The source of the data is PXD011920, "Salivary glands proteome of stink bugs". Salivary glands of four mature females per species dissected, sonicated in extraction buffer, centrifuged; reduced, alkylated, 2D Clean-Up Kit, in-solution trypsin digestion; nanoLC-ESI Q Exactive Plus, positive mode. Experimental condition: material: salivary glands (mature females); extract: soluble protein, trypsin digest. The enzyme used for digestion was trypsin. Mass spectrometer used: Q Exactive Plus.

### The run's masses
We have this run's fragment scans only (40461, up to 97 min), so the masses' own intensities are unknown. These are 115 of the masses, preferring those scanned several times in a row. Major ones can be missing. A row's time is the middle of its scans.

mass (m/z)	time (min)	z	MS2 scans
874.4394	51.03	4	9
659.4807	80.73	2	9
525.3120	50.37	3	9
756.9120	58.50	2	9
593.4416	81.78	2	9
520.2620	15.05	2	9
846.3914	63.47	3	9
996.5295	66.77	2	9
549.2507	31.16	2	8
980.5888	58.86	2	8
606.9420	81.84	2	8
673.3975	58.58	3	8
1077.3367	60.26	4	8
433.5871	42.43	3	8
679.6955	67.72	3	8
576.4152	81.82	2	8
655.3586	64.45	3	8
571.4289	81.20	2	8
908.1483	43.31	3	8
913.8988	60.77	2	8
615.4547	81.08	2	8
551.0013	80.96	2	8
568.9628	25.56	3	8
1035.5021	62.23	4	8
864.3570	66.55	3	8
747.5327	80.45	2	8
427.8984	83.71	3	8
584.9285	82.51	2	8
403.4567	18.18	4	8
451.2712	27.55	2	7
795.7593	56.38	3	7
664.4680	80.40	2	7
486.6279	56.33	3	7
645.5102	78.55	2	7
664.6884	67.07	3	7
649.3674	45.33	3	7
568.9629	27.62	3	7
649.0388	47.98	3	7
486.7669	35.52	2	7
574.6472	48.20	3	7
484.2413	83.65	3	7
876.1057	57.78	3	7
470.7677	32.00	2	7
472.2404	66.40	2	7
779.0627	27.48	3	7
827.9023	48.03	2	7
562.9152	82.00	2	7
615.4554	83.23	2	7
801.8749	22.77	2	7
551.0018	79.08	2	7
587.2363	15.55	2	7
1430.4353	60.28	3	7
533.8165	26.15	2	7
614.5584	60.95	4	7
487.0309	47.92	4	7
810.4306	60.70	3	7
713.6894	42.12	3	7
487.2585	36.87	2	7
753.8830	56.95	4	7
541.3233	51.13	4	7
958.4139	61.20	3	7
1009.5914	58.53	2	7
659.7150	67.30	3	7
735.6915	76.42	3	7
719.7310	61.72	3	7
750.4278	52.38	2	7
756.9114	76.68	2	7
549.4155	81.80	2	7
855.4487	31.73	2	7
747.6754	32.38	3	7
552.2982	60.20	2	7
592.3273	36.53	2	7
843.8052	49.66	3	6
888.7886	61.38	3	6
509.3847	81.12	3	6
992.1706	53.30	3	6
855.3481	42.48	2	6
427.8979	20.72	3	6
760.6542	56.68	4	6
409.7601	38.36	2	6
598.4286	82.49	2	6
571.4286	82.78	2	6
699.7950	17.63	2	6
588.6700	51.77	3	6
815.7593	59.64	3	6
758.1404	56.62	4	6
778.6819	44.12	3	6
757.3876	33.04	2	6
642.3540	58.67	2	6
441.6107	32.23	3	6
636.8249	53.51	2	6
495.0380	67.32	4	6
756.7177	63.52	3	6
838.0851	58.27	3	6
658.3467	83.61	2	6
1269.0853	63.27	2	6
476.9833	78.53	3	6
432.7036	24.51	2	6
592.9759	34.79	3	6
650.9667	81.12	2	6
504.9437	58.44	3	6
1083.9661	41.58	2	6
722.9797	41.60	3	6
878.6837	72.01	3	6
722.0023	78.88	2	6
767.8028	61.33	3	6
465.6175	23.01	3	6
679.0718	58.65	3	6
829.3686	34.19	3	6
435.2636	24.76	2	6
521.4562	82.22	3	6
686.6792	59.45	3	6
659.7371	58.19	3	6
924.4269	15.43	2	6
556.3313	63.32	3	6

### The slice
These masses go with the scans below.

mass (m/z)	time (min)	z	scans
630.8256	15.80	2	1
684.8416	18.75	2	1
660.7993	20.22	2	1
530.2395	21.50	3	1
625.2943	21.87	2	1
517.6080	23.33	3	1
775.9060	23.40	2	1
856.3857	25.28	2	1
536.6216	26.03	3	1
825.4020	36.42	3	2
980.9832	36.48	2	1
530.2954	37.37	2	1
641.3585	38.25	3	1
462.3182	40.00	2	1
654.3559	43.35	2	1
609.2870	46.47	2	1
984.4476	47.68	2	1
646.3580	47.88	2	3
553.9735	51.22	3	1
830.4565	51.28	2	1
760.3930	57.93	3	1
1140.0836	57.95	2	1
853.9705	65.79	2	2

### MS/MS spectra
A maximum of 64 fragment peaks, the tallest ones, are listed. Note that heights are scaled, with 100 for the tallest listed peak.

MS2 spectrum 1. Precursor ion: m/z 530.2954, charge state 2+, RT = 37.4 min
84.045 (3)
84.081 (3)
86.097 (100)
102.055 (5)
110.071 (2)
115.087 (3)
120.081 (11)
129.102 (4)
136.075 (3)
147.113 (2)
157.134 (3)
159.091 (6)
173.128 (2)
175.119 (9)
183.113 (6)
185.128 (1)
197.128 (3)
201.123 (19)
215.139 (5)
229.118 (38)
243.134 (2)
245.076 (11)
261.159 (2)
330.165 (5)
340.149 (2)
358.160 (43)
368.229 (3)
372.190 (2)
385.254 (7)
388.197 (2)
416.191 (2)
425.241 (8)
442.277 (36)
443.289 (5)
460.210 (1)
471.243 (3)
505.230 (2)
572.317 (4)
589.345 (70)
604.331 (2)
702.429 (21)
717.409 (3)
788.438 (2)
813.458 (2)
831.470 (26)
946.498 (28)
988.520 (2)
Suggested sequence: IDEIFGPIR (99%)
Annotated peaks:
- Imm-E-H2O, 84.05
- Imm-L/I, 86.10
- Imm-E, 102.06
- Imm-F, 120.08
- y1, 175.12
- a2, 201.12
- int EI-CO, 215.14
- b2, 229.12
- int EI, 243.13
- int DE, 245.08
- int IF, 261.16
- a3, 330.17
- b3-H2O, 340.15
- b3, 358.16
- y3-NH3, 368.23
- y3, 385.25
- y4, 442.28
- b4, 471.24
- int DEIF, 505.23
- y5-NH3, 572.32
- y5, 589.35
- y6, 702.43
- y7-H2O, 813.46
- y7, 831.47
- y8, 946.50

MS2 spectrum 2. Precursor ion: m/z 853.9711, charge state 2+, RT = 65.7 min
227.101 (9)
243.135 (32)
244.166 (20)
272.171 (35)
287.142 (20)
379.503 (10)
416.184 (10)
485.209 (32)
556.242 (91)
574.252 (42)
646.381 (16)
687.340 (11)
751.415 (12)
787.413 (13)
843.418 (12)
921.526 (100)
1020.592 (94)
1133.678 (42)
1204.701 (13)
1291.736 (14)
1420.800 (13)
Suggested sequence: none found

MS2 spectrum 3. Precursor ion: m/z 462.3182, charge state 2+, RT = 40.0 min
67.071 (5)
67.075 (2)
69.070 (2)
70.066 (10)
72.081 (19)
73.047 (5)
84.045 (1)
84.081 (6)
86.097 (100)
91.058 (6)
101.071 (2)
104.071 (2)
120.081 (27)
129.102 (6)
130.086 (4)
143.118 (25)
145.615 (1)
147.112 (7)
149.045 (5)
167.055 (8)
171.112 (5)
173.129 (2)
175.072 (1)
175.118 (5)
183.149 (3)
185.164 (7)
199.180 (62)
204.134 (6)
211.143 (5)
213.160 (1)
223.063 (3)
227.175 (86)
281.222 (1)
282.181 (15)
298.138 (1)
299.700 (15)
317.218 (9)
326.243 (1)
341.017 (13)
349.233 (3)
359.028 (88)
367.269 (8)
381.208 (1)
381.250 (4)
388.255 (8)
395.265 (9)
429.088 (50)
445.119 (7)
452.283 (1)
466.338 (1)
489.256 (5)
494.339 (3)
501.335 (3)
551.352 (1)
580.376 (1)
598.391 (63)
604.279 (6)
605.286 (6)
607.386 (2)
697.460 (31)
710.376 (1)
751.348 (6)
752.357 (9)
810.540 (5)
Suggested sequence: ILVPLAIGK (99%)
Annotated peaks:
- Imm-P, 70.07
- Imm-V, 72.08
- Imm-K-NH3, 84.08
- Imm-L/I, 86.10
- y1-H2O, 129.10
- y1-NH3, 130.09
- int IG-CO, 143.12
- y1, 147.11
- int IG, 171.11
- int PL-CO, 183.15
- int LV-CO, 185.16
- a2, 199.18
- y2, 204.13
- int PL, 211.14
- int LV, 213.16
- b2, 227.18
- int PLA, 282.18
- y6^2, 299.70
- y3, 317.22
- b3, 326.24
- y7^2, 349.23
- int VPLA, 381.25
- y4, 388.26
- int PLAI, 395.27
- int PLAIG, 452.28
- y5, 501.34
- y6, 598.39
- y7, 697.46
- y8, 810.54

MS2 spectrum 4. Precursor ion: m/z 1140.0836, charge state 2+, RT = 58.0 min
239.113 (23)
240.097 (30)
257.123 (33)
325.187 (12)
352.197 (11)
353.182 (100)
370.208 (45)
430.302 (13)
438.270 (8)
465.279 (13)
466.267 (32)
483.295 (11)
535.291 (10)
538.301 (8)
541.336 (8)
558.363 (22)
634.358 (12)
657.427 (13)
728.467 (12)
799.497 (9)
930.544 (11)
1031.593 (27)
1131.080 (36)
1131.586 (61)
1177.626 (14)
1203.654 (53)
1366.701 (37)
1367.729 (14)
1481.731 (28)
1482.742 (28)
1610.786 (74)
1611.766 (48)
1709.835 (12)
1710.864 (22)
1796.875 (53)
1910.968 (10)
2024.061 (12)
Suggested sequence: QQLLSVEDYGDTMAAVQGLLK (99%)
Annotated peaks:
- b2-H2O, 239.11
- b2-NH3, 240.10
- b2, 257.12
- b3-H2O, 352.20
- b3-NH3, 353.18
- b3, 370.21
- y4, 430.30
- b4-H2O, 465.28
- b4-NH3, 466.27
- b4, 483.30
- y5-NH3, 541.34
- y5, 558.36
- y6, 657.43
- y7, 728.47
- y8, 799.50
- y9, 930.54
- y10, 1031.59
- precursor-H2O^2, 1131.08
- precursor-NH3^2, 1131.59
- y12, 1203.65
- y13, 1366.70
- y14, 1481.73
- y14 iso1, 1482.74
- y15, 1610.79
- y16, 1709.84
- y17, 1796.88

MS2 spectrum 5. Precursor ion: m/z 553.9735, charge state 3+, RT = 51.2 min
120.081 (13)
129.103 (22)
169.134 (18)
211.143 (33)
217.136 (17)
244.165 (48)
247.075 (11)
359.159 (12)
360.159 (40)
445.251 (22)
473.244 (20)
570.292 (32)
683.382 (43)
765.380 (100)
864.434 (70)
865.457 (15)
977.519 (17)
Suggested sequence: LMDIPLIVTEQYPK (99%)
Annotated peaks:
- y1-H2O, 129.10
- int IP, 211.14
- a2, 217.14
- y2, 244.17
- int MD, 247.08
- int TEQ, 359.16
- b3, 360.16
- a4, 445.25
- b4, 473.24
- b5, 570.29
- b6, 683.38
- y6, 765.38
- y7, 864.43
- y8, 977.52

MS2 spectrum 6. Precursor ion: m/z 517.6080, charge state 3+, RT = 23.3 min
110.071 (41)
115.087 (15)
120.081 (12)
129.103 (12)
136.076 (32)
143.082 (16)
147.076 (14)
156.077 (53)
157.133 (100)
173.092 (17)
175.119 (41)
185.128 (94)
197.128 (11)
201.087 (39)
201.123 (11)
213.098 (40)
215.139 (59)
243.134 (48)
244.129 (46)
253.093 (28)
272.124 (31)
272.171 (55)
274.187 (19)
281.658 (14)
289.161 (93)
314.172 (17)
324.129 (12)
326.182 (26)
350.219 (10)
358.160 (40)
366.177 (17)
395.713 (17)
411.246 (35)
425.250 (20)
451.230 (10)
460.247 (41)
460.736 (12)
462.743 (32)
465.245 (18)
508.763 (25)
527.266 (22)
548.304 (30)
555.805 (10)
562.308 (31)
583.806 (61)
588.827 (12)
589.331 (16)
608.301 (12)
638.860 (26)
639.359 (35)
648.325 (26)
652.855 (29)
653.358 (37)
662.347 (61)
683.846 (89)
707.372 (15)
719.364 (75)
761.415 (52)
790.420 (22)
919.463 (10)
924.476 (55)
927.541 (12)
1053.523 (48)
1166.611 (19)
Suggested sequence: IAAELEYVNHHVR (99%)
Annotated peaks:
- Imm-H, 110.07
- int AA-CO, 115.09
- Imm-Y, 136.08
- int AA, 143.08
- a2, 157.13
- int AE-CO, 173.09
- y1, 175.12
- b2, 185.13
- int AE, 201.09
- int EL-CO, 215.14
- int EL, 243.13
- int AAE, 272.12
- y2, 274.19
- int AEL, 314.17
- y3, 411.25
- y7^2, 462.74
- y8^2, 527.27
- y4, 548.30
- y9^2, 583.81
- y10^2, 648.33
- y5, 662.35
- y11^2, 683.85
- y12^2, 719.36
- y6, 761.42
- y7, 924.48
- y8, 1053.52
- y9, 1166.61

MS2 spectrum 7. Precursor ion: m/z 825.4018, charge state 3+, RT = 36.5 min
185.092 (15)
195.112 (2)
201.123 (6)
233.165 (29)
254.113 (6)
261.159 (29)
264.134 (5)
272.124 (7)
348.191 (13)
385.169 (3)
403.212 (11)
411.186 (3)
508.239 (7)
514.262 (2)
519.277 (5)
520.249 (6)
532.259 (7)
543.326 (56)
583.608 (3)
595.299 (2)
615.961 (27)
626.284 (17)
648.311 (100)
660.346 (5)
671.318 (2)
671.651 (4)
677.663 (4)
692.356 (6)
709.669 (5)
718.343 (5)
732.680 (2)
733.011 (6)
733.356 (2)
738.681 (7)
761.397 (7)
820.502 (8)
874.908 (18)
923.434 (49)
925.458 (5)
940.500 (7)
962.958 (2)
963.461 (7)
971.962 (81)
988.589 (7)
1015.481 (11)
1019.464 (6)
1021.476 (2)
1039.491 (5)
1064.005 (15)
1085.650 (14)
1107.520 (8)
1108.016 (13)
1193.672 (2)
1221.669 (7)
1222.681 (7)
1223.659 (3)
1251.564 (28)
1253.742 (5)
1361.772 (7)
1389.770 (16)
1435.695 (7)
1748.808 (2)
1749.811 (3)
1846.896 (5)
Suggested sequence: FLSPSPPPTDALPDDYTKEPMR (99%)
Annotated peaks:
- int SP, 185.09
- int PP, 195.11
- int LS, 201.12
- a2, 233.17
- int SPS-H2O, 254.11
- b2, 261.16
- int SPS, 272.12
- b3, 348.19
- int PTDA, 385.17
- y3, 403.21
- int PPTD, 411.19
- int DYTK, 508.24
- b5-H2O, 514.26
- y8^2, 520.25
- y4, 532.26
- y10^2, 626.28
- y5, 660.35
- y19^3, 709.67
- y12^2, 718.34
- y20^3, 738.68
- y6, 761.40
- y15^2, 874.91
- y16^2, 923.43
- b18-H2O^2, 962.96
- b18-NH3^2, 963.46
- b18^2, 971.96
- y18^2, 1015.48
- y8-H2O, 1021.48
- b10, 1039.49
- y19^2, 1064.01
- y20^2, 1107.52
- y20^2 iso1, 1108.02
- y10, 1251.56
- b14, 1435.70
- y15, 1748.81
- y15 iso1, 1749.81

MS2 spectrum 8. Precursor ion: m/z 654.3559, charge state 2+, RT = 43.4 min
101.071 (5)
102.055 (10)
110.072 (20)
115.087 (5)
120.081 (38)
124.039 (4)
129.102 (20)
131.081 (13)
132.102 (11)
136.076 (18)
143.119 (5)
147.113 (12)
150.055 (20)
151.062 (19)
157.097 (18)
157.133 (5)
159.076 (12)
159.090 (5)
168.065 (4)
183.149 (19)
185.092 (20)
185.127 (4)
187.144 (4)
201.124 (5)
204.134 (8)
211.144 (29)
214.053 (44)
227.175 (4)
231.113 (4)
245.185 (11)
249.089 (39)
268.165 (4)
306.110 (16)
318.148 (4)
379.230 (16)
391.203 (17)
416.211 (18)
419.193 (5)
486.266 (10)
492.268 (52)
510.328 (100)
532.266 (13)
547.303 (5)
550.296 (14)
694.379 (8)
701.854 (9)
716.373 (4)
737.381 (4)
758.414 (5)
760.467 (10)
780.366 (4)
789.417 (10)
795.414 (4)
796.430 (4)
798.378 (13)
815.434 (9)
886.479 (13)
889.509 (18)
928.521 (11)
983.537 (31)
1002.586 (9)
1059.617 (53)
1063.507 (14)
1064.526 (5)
Suggested sequence: TM[Oxidation]GIELHPPAII (99%)
Annotated peaks:
- Imm-E, 102.06
- Imm-H, 110.07
- y1, 132.10
- b2-CH4SO, 185.09
- y2-H2O, 227.18
- y2, 245.19
- b2, 249.09
- b3, 306.11
- int M[Oxidation]GI, 318.15
- int PPAI, 379.23
- b4, 419.19
- y5, 510.33
- b10^2, 532.27
- y7, 760.47
- b7-H2O, 780.37
- b7, 798.38
- y8, 889.51
- y9, 1002.59
- y10, 1059.62
- b10, 1063.51

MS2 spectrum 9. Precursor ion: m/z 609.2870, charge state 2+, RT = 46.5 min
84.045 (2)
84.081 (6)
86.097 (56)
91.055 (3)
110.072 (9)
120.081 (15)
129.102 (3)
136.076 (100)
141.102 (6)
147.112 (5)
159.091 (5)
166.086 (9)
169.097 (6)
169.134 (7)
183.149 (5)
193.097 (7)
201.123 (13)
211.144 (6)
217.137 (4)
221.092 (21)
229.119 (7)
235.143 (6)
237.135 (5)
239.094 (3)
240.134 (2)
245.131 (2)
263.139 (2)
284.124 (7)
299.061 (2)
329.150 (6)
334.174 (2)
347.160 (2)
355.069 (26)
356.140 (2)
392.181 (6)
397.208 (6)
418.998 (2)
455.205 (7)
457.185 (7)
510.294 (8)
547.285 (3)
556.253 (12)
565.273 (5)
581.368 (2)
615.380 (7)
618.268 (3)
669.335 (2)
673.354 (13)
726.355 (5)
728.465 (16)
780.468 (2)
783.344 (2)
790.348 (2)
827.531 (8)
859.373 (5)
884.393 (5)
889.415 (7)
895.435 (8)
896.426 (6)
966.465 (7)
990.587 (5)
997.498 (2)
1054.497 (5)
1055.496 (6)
Suggested sequence: YGLTSMHVYF (99%)
Annotated peaks:
- Imm-L/I, 86.10
- Imm-H, 110.07
- Imm-F, 120.08
- Imm-Y, 136.08
- y1, 166.09
- a2, 193.10
- b2, 221.09
- int VY-CO, 235.14
- int HV, 237.14
- int VY, 263.14
- y2, 329.15
- b3, 334.17
- y6^2, 392.18
- int SMHV, 455.21
- int TSMH, 457.19
- y4, 565.27
- y6, 783.34
- b7, 790.35
- y7, 884.39
- b8, 889.42
- y9, 1054.50
- y9 iso1, 1055.50

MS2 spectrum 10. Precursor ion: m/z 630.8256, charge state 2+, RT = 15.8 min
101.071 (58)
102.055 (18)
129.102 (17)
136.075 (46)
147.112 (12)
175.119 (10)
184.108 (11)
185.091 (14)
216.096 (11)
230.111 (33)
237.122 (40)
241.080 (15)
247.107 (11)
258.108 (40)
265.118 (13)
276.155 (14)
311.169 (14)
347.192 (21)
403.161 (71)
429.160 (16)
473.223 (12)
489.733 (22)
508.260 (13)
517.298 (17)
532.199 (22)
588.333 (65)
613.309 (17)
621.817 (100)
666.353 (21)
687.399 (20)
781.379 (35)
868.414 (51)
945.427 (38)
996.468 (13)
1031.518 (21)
Suggested sequence: QTSEQVAAVAEK (98%)
Annotated peaks:
- a1, 101.07
- Imm-E, 102.06
- y1-H2O, 129.10
- y1, 147.11
- b2, 230.11
- y2, 276.16
- y3, 347.19
- b4-NH3, 429.16
- y5, 517.30
- y6, 588.33
- precursor-H2O^2, 621.82
- y7, 687.40
- y10, 1031.52

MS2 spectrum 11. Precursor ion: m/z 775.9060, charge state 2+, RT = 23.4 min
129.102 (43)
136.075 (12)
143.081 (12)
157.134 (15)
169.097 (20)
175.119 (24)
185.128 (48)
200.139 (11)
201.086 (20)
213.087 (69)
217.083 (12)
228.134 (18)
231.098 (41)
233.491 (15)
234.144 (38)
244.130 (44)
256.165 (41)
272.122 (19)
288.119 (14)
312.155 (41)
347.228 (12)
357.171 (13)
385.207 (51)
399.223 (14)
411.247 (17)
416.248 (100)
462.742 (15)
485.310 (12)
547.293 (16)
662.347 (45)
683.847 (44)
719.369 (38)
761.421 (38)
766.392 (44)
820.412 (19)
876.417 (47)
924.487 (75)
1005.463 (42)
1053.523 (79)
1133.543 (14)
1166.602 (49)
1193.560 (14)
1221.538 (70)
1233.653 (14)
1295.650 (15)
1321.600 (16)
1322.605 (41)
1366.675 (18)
Same neutral mass as scan 6, in a different charge state and at about the same time. Shared peaks include scan 6's y5, y6, y7, y7^2, y8, y9, y11^2 and y12^2.
Suggested sequence: IAAELEYVNHHVR (99%)
Annotated peaks:
- Imm-Y, 136.08
- int AA, 143.08
- a2, 157.13
- y1, 175.12
- b2, 185.13
- int AE, 201.09
- b3, 256.17
- int AAE, 272.12
- b4, 385.21
- y3, 411.25
- y7^2, 462.74
- y5, 662.35
- y11^2, 683.85
- y12^2, 719.37
- y6, 761.42
- y7, 924.49
- y8, 1053.52
- y9, 1166.60
- y10, 1295.65
- y11, 1366.68

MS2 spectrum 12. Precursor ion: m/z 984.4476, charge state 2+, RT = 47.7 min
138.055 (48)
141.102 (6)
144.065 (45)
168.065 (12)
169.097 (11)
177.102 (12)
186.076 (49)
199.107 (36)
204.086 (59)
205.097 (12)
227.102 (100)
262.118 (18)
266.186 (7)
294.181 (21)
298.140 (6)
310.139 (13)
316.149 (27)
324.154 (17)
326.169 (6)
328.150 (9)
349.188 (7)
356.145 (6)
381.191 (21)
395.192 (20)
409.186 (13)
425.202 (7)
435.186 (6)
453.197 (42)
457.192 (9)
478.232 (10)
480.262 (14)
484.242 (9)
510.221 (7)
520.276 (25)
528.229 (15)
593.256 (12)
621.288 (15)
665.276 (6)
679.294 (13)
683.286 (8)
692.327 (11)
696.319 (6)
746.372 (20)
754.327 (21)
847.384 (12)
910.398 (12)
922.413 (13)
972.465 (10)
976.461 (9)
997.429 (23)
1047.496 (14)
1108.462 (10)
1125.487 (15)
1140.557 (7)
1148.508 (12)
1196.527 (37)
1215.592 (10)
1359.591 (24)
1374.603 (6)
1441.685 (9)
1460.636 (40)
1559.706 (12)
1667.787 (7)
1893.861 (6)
Suggested sequence: GFGFVTYAQSSMVDEAMK (99%)
Annotated peaks:
- a2, 177.10
- b2, 205.10
- b3, 262.12
- y3, 349.19
- a4, 381.19
- b4, 409.19
- y4, 478.23
- y5, 593.26
- y6, 692.33
- y8, 910.40
- y9, 997.43
- y10-NH3, 1108.46
- y10, 1125.49
- y11, 1196.53
- y12, 1359.59
- y13, 1460.64
- y14, 1559.71

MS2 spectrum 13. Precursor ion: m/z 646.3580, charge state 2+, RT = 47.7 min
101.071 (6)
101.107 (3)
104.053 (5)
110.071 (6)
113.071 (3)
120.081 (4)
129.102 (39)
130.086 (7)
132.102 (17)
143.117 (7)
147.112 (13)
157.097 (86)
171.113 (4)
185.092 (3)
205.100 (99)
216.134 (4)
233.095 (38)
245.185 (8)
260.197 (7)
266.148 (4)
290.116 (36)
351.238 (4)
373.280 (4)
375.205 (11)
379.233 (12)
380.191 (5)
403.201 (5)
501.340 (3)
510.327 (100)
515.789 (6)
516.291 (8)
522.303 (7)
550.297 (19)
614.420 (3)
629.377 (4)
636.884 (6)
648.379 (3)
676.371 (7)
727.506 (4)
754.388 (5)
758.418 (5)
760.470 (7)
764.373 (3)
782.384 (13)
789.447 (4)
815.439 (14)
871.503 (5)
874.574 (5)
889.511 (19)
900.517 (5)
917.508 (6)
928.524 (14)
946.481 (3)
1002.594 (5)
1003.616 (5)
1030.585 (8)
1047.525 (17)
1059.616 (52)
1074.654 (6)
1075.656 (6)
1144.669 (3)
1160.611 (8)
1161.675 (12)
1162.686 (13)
Against scan 8, this peptide measures about 16.00 Da lighter. Shared peaks include that scan's y1, y2, y5, y7, y8, y9 and y10. Moved by the same mass: scan 8's b2 to 233.10, b3 to 290.12, b4 to 403.20, b7 to 782.38, b10 to 1047.53.
Suggested sequence: TMGIELHPPAII (99%)
Annotated peaks:
- Imm-M, 104.05
- Imm-H, 110.07
- y1, 132.10
- int GI-CO, 143.12
- int GI, 171.11
- a2, 205.10
- b2, 233.10
- y2, 245.19
- int PPA, 266.15
- b3, 290.12
- a4, 375.21
- int PPAI, 379.23
- int ELH, 380.19
- b4, 403.20
- y5, 510.33
- a7, 754.39
- y7, 760.47
- b7-H2O, 764.37
- b7, 782.38
- y8-H2O, 871.50
- y8, 889.51
- y9, 1002.59
- b10, 1047.53
- y10, 1059.62
- b11, 1160.61
Another precursor seems to contribute: KSAEFLLQLLK, charge 2, m/z 645.39; its peaks: y1 147.11, b2 216.13, y2 260.20, y3 373.28, y4 501.34, y5 614.42, y6 727.51, b7 789.45, y7 874.57, b8 917.51, y8 1003.62, b9 1030.59, y9 1074.65

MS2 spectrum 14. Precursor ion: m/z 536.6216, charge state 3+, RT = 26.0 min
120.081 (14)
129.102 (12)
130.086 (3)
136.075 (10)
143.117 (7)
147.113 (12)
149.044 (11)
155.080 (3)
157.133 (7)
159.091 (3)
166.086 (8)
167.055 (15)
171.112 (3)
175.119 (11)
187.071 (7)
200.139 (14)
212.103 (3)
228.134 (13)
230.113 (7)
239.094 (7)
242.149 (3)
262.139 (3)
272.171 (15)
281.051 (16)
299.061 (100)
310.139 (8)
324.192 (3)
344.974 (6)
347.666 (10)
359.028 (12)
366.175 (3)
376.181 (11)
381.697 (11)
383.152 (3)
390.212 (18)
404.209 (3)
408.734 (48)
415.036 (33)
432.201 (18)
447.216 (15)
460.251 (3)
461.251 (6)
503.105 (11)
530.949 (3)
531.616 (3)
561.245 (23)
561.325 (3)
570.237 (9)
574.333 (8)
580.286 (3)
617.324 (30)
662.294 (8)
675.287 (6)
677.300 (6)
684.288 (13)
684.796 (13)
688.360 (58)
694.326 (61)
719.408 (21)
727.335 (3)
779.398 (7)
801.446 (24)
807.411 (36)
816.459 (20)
Suggested sequence: AVAHSNNIIAGIANDK (99%)
Annotated peaks:
- y1-H2O, 129.10
- y1-NH3, 130.09
- a2, 143.12
- y1, 147.11
- b2, 171.11
- b3, 242.15
- y2, 262.14
- b7^2, 347.67
- y3, 376.18
- b8^2, 404.21
- y4, 447.22
- precursor-NH3^3, 530.95
- b6, 580.29
- y6, 617.32
- b7-NH3, 677.30
- y7, 688.36
- b7, 694.33
- y8, 801.45
- b8, 807.41

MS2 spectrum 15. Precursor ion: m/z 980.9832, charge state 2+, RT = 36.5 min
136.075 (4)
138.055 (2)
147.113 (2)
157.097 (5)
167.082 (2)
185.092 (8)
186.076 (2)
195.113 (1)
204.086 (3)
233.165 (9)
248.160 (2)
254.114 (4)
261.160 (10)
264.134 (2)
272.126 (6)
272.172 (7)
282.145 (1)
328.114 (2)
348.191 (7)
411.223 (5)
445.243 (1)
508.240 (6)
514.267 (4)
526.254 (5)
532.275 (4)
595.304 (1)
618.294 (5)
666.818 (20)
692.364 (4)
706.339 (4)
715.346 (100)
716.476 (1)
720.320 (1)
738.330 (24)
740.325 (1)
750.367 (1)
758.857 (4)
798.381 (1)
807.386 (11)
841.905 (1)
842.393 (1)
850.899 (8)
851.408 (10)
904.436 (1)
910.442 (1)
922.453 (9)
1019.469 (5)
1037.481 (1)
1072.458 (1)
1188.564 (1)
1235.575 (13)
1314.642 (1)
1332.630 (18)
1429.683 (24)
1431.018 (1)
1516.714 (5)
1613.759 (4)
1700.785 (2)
Relative to scan 7, this peptide measures about 513.23 Da lighter. Shared peaks include that scan's b2 and b3. Moved by the same mass, divided by the ion's charge: scan 7's y5 to 147.11 (y1 here), y6 to 248.16 (y2 here), y10 to 738.33 (y6 here), y15 to 1235.58 (y11 here), y15^2 to 618.29 (y11^2 here).
Suggested sequence: FLSPSPPPTDALPDDYTK (99%)
Annotated peaks:
- Imm-Y, 136.08
- y1, 147.11
- int SP-CO, 157.10
- int SP-H2O, 167.08
- int SP, 185.09
- int PP, 195.11
- a2, 233.17
- y2, 248.16
- int SPS-H2O, 254.11
- b2, 261.16
- int PSP-H2O, 264.13
- int SPS, 272.13
- int PSP, 282.15
- int PDD, 328.11
- b3, 348.19
- y3, 411.22
- b4, 445.24
- y4-H2O, 508.24
- b5-H2O, 514.27
- y4, 526.25
- b5, 532.28
- int PPTDAL, 595.30
- y11^2, 618.29
- y12^2, 666.82
- y13-H2O^2, 706.34
- y13^2, 715.35
- y6-H2O, 720.32
- y6, 738.33
- y14^2, 758.86
- y15-H2O^2, 798.38
- y15^2, 807.39
- y16-H2O^2, 841.91
- y16-NH3^2, 842.39
- y16^2, 850.90
- y7, 851.41
- y8-H2O, 904.44
- y8, 922.45
- y9-H2O, 1019.47
- y9, 1037.48
- y11, 1235.58
- y12, 1332.63
- y13, 1429.68
- y14, 1516.71
- y15, 1613.76
- y16, 1700.79

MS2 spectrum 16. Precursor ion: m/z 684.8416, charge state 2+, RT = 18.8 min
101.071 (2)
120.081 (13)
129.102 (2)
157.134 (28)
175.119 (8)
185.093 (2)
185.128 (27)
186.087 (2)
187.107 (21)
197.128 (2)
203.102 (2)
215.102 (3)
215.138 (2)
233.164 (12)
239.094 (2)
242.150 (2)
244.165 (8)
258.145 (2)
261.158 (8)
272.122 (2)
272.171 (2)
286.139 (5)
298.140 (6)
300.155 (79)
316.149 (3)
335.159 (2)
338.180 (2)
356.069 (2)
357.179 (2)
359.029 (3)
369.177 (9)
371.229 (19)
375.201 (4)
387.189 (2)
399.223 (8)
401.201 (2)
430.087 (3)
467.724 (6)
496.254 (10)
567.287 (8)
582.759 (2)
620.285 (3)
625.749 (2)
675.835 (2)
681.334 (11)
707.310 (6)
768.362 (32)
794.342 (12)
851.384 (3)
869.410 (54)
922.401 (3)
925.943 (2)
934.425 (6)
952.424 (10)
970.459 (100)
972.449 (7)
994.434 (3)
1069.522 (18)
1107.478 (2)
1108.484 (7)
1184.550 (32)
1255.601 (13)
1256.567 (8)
Suggested sequence: IADVTTSNAGTYR (99%)
Annotated peaks:
- a2, 157.13
- y1, 175.12
- int TT-H2O, 185.09
- b2, 185.13
- int NA, 186.09
- int DV-CO, 187.11
- int TT, 203.10
- int DV, 215.10
- int ADV, 286.14
- int DVT-H2O, 298.14
- b3, 300.16
- int DVT, 316.15
- y2, 338.18
- a4, 371.23
- int ADVT, 387.19
- b4, 399.22
- y4, 496.25
- y5, 567.29
- precursor-H2O^2, 675.84
- y6, 681.33
- y7, 768.36
- y8, 869.41
- y9, 970.46
- y10, 1069.52
- y11, 1184.55
- y12, 1255.60

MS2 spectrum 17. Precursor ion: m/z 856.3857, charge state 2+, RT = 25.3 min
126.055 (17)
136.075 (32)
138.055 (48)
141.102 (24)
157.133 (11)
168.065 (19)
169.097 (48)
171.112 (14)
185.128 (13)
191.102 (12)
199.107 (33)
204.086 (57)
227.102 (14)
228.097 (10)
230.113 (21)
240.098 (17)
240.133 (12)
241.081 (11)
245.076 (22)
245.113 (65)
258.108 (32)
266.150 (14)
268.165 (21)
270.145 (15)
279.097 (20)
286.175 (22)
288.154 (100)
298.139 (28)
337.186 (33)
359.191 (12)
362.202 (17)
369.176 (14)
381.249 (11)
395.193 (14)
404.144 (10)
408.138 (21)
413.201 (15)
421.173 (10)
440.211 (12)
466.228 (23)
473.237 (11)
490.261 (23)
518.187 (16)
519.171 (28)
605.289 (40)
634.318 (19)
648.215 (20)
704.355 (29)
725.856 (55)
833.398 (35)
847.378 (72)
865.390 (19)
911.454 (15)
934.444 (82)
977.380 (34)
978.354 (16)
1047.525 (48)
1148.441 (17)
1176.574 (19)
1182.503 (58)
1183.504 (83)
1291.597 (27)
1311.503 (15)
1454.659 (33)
Suggested sequence: QEYDELTEVDQNTK (99%)
Annotated peaks:
- Imm-Y, 136.08
- a2, 230.11
- b2-H2O, 240.10
- b2-NH3, 241.08
- b2, 258.11
- y3, 362.20
- b3-NH3, 404.14
- int EYD, 408.14
- b3, 421.17
- y4-NH3, 473.24
- y4, 490.26
- b4-H2O, 518.19
- b4-NH3, 519.17
- y5, 605.29
- b5-NH3, 648.22
- y6, 704.36
- y7, 833.40
- precursor-H2O^2, 847.38
- y8, 934.44
- y9, 1047.53
- y10, 1176.57
- y11, 1291.60
- y12, 1454.66

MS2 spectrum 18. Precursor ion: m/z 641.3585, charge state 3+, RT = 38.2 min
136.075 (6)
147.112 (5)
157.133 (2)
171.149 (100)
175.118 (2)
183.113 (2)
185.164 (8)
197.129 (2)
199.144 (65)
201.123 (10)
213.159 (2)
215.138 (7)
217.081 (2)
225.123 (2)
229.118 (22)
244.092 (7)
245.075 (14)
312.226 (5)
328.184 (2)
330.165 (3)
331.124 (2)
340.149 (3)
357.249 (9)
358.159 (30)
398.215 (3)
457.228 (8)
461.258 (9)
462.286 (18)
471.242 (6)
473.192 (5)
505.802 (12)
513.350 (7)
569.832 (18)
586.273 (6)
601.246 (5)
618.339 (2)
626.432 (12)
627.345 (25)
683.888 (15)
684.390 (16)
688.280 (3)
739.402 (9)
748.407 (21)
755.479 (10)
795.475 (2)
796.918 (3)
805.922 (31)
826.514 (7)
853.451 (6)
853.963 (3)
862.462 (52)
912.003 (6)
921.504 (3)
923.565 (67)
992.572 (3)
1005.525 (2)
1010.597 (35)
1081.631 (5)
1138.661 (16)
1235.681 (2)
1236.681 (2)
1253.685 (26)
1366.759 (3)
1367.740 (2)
Suggested sequence: VVLDEIN[Deamidated]GASPAELRPLK (99%)
Annotated peaks:
- y1, 147.11
- a2, 171.15
- int VL-CO, 185.16
- b2, 199.14
- int LD-CO, 201.12
- int VL, 213.16
- int DE-CO, 217.08
- int LD, 229.12
- int N[Deamidated]GA, 244.09
- int DE, 245.08
- b3, 312.23
- int VLD, 328.18
- int N[Deamidated]GAS, 331.12
- int LDE-H2O, 340.15
- y3, 357.25
- int LDE, 358.16
- int VLDE, 457.23
- y8^2, 462.29
- int LDEI, 471.24
- y9^2, 505.80
- y4, 513.35
- y11^2, 569.83
- y12-H2O^2, 618.34
- y5, 626.43
- y12^2, 627.35
- y13^2, 683.89
- y13^2 iso1, 684.39
- y14-H2O^2, 739.40
- y14^2, 748.41
- y6, 755.48
- y15-H2O^2, 796.92
- y15^2, 805.92
- y7, 826.51
- y16-H2O^2, 853.45
- y16^2, 862.46
- y17^2, 912.00
- y8, 923.57
- y9, 1010.60
- y10, 1081.63
- y11, 1138.66
- y12-H2O, 1235.68
- y12-H2O iso1, 1236.68
- y12, 1253.69
- y13, 1366.76

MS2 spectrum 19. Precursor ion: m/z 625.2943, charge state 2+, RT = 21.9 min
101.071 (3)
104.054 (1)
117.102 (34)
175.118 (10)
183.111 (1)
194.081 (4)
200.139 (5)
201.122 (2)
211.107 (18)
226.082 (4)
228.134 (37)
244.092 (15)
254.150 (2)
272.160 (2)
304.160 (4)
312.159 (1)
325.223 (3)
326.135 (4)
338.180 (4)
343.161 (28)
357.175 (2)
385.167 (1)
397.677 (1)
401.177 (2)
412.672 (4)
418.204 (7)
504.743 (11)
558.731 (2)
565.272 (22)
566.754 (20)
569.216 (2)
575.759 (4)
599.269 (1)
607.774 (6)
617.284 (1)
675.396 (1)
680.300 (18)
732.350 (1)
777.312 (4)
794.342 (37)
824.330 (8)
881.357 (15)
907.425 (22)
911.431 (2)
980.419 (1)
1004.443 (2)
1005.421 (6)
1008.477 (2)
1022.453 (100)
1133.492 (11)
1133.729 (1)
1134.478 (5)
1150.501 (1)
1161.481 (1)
Suggested sequence: VQDLNDFNER (99%)
Annotated peaks:
- Imm-Q, 101.07
- y1, 175.12
- a2, 200.14
- b2-NH3, 211.11
- b2, 228.13
- int QD, 244.09
- y2, 304.16
- b3-NH3, 326.14
- b3, 343.16
- int QDL, 357.18
- y6^2, 397.68
- y3-NH3, 401.18
- y3, 418.20
- y4, 565.27
- y9-H2O^2, 566.75
- y9^2, 575.76
- y5, 680.30
- y6-NH3, 777.31
- y6, 794.34
- y7, 907.43
- y8-H2O, 1004.44
- y8-NH3, 1005.42
- y8, 1022.45
- y9-NH3, 1133.49
- y9, 1150.50

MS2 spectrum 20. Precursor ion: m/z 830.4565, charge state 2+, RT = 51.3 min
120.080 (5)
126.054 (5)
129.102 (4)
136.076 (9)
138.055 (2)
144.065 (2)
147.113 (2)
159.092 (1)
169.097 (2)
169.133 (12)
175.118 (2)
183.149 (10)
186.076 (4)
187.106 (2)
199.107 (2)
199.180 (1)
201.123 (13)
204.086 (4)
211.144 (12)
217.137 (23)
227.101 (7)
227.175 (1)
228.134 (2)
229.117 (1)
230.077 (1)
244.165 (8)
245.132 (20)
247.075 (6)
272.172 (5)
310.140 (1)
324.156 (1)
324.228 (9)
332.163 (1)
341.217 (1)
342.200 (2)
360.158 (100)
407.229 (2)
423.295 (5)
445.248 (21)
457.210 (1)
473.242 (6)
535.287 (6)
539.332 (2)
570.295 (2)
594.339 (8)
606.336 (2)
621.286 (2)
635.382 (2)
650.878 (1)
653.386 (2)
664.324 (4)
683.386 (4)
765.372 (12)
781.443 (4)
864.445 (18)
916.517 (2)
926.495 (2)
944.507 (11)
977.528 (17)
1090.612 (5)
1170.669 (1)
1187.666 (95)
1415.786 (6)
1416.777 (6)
The same neutral mass as scan 5, at another charge and at about the same time. The peaks in common include scan 5's b3, b4, b5, b6, y2, y6, y7 and y8.
Suggested sequence: LMDIPLIVTEQYPK (99%)
Annotated peaks:
- y1-H2O, 129.10
- Imm-Y, 136.08
- y1, 147.11
- int IP-CO, 183.15
- int LI-CO, 199.18
- int VT, 201.12
- int IP, 211.14
- a2, 217.14
- int LI, 227.18
- int DI, 229.12
- y2, 244.17
- b2, 245.13
- int MD, 247.08
- int IPL, 324.23
- a3, 332.16
- b3, 360.16
- y3, 407.23
- int PLIV, 423.30
- a4, 445.25
- int MDIP, 457.21
- b4, 473.24
- y4, 535.29
- b5, 570.30
- y10^2, 594.34
- y11^2, 650.88
- int PLIVTE, 653.39
- y5, 664.32
- b6, 683.39
- y6, 765.37
- y7, 864.45
- y8, 977.53
- y9, 1090.61
- y10, 1187.67
- y12, 1415.79
- y12 iso1, 1416.78

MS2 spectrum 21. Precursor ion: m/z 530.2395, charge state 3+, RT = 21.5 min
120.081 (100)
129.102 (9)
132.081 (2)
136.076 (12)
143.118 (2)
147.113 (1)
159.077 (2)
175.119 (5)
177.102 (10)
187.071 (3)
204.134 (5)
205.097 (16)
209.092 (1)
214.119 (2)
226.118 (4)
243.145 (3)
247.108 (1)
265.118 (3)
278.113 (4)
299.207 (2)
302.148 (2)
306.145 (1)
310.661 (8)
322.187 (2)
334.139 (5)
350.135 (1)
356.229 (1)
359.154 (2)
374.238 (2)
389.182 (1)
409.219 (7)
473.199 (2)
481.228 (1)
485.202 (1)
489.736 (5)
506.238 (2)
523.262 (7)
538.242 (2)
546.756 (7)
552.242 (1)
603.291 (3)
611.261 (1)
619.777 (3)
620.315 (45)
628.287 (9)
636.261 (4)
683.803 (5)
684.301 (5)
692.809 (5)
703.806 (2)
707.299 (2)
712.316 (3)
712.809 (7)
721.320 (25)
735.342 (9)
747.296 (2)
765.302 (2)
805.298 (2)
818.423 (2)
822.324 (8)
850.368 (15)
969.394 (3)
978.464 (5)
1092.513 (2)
Suggested sequence: FGEYNKDDPNSFR (99%)
Annotated peaks:
- Imm-F, 120.08
- Imm-Y, 136.08
- int GE-CO, 159.08
- y1, 175.12
- a2, 177.10
- int GE, 187.07
- b2, 205.10
- int NK, 243.15
- int YN, 278.11
- y5-NH3^2, 302.15
- a3, 306.15
- y5^2, 310.66
- y2, 322.19
- b3, 334.14
- int GEY, 350.14
- int KDD, 359.15
- y3, 409.22
- int NKDD, 473.20
- b8^2, 485.20
- y8^2, 489.74
- y4-NH3, 506.24
- y4, 523.26
- y9-NH3^2, 538.24
- y9^2, 546.76
- y5-NH3, 603.29
- y10-NH3^2, 619.78
- y5, 620.32
- y10^2, 628.29
- y11-H2O^2, 683.80
- y11-NH3^2, 684.30
- y11^2, 692.81
- y12-H2O^2, 712.32
- y12-NH3^2, 712.81
- y12^2, 721.32
- y6, 735.34
- y7, 850.37
- b8, 969.39
- y8, 978.46
- y9, 1092.51

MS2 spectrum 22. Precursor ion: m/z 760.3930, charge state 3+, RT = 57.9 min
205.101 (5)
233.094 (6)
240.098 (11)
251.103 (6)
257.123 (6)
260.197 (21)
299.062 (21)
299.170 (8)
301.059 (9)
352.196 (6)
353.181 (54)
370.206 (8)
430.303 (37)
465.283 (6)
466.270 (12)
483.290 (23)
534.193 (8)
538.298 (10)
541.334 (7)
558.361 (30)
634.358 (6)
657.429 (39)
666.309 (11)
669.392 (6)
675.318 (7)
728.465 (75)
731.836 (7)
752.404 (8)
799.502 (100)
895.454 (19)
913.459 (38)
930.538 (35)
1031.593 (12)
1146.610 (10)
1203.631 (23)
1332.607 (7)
The same neutral mass as scan 4, in a different charge state and at about the same time. The peaks in common include that scan's y4, y5, y6, y7, y8, y9, y10 and y12.
Suggested sequence: QQLLSVEDYGDTMAAVQGLLK (99%)
Annotated peaks:
- int TM-CO, 205.10
- int TM, 233.09
- b2-NH3, 240.10
- b2, 257.12
- y2, 260.20
- int AVQ, 299.17
- b3-H2O, 352.20
- b3-NH3, 353.18
- b3, 370.21
- y4, 430.30
- b4-H2O, 465.28
- b4-NH3, 466.27
- b4, 483.29
- y5-NH3, 541.33
- y5, 558.36
- y6, 657.43
- b6, 669.39
- y7, 728.47
- y8, 799.50
- b8-H2O, 895.45
- b8, 913.46
- y9, 930.54
- y10, 1031.59
- y11, 1146.61
- y12, 1203.63
- b12-NH3, 1332.61

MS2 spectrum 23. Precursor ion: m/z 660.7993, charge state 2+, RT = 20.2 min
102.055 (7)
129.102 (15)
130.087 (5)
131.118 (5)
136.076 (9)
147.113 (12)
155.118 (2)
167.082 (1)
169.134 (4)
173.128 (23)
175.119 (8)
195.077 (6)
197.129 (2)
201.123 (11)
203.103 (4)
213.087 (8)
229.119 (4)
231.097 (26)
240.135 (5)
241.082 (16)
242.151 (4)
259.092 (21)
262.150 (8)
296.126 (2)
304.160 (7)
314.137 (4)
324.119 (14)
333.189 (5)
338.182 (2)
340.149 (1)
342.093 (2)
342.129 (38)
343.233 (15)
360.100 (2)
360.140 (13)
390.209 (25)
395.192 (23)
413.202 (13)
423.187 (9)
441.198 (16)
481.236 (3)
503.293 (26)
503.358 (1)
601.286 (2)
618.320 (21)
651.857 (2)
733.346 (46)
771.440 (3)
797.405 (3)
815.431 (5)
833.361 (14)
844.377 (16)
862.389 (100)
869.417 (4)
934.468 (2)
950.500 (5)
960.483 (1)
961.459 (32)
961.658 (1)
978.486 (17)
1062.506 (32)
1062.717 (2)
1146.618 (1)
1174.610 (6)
Suggested sequence: EETVEDDLGASR (99%)
Annotated peaks:
- a1, 102.06
- int TV-CO, 173.13
- y1, 175.12
- int TV, 201.12
- int VE, 229.12
- a2, 231.10
- b2-H2O, 241.08
- int LGA, 242.15
- b2, 259.09
- y2, 262.15
- y3, 333.19
- b3-H2O, 342.13
- b3, 360.14
- y4, 390.21
- y8-NH3^2, 423.19
- b4-H2O, 441.20
- y9^2, 481.24
- y5, 503.29
- y6, 618.32
- y7, 733.35
- y8-H2O, 844.38
- y8, 862.39
- y9, 961.46
- y10, 1062.51

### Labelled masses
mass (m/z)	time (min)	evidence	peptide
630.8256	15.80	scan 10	QTSEQVAAVAEK
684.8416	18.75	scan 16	IADVTTSNAGTYR
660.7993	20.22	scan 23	EETVEDDLGASR
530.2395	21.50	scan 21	FGEYNKDDPNSFR
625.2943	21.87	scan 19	VQDLNDFNER
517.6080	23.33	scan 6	IAAELEYVNHHVR
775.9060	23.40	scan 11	IAAELEYVNHHVR
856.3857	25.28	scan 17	QEYDELTEVDQNTK
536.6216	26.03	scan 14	AVAHSNNIIAGIANDK
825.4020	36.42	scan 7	FLSPSPPPTDALPDDYTKEPMR
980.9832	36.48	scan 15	FLSPSPPPTDALPDDYTK
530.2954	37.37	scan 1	IDEIFGPIR
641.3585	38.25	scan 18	VVLDEIN[Deamidated]GASPAELRPLK
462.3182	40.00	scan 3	ILVPLAIGK
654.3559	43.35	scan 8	TM[Oxidation]GIELHPPAII
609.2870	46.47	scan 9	YGLTSMHVYF
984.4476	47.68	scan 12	GFGFVTYAQSSMVDEAMK
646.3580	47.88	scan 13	TMGIELHPPAII
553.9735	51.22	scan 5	LMDIPLIVTEQYPK
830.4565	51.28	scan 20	LMDIPLIVTEQYPK
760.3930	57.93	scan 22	QQLLSVEDYGDTMAAVQGLLK
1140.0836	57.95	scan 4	QQLLSVEDYGDTMAAVQGLLK
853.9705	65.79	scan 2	unknown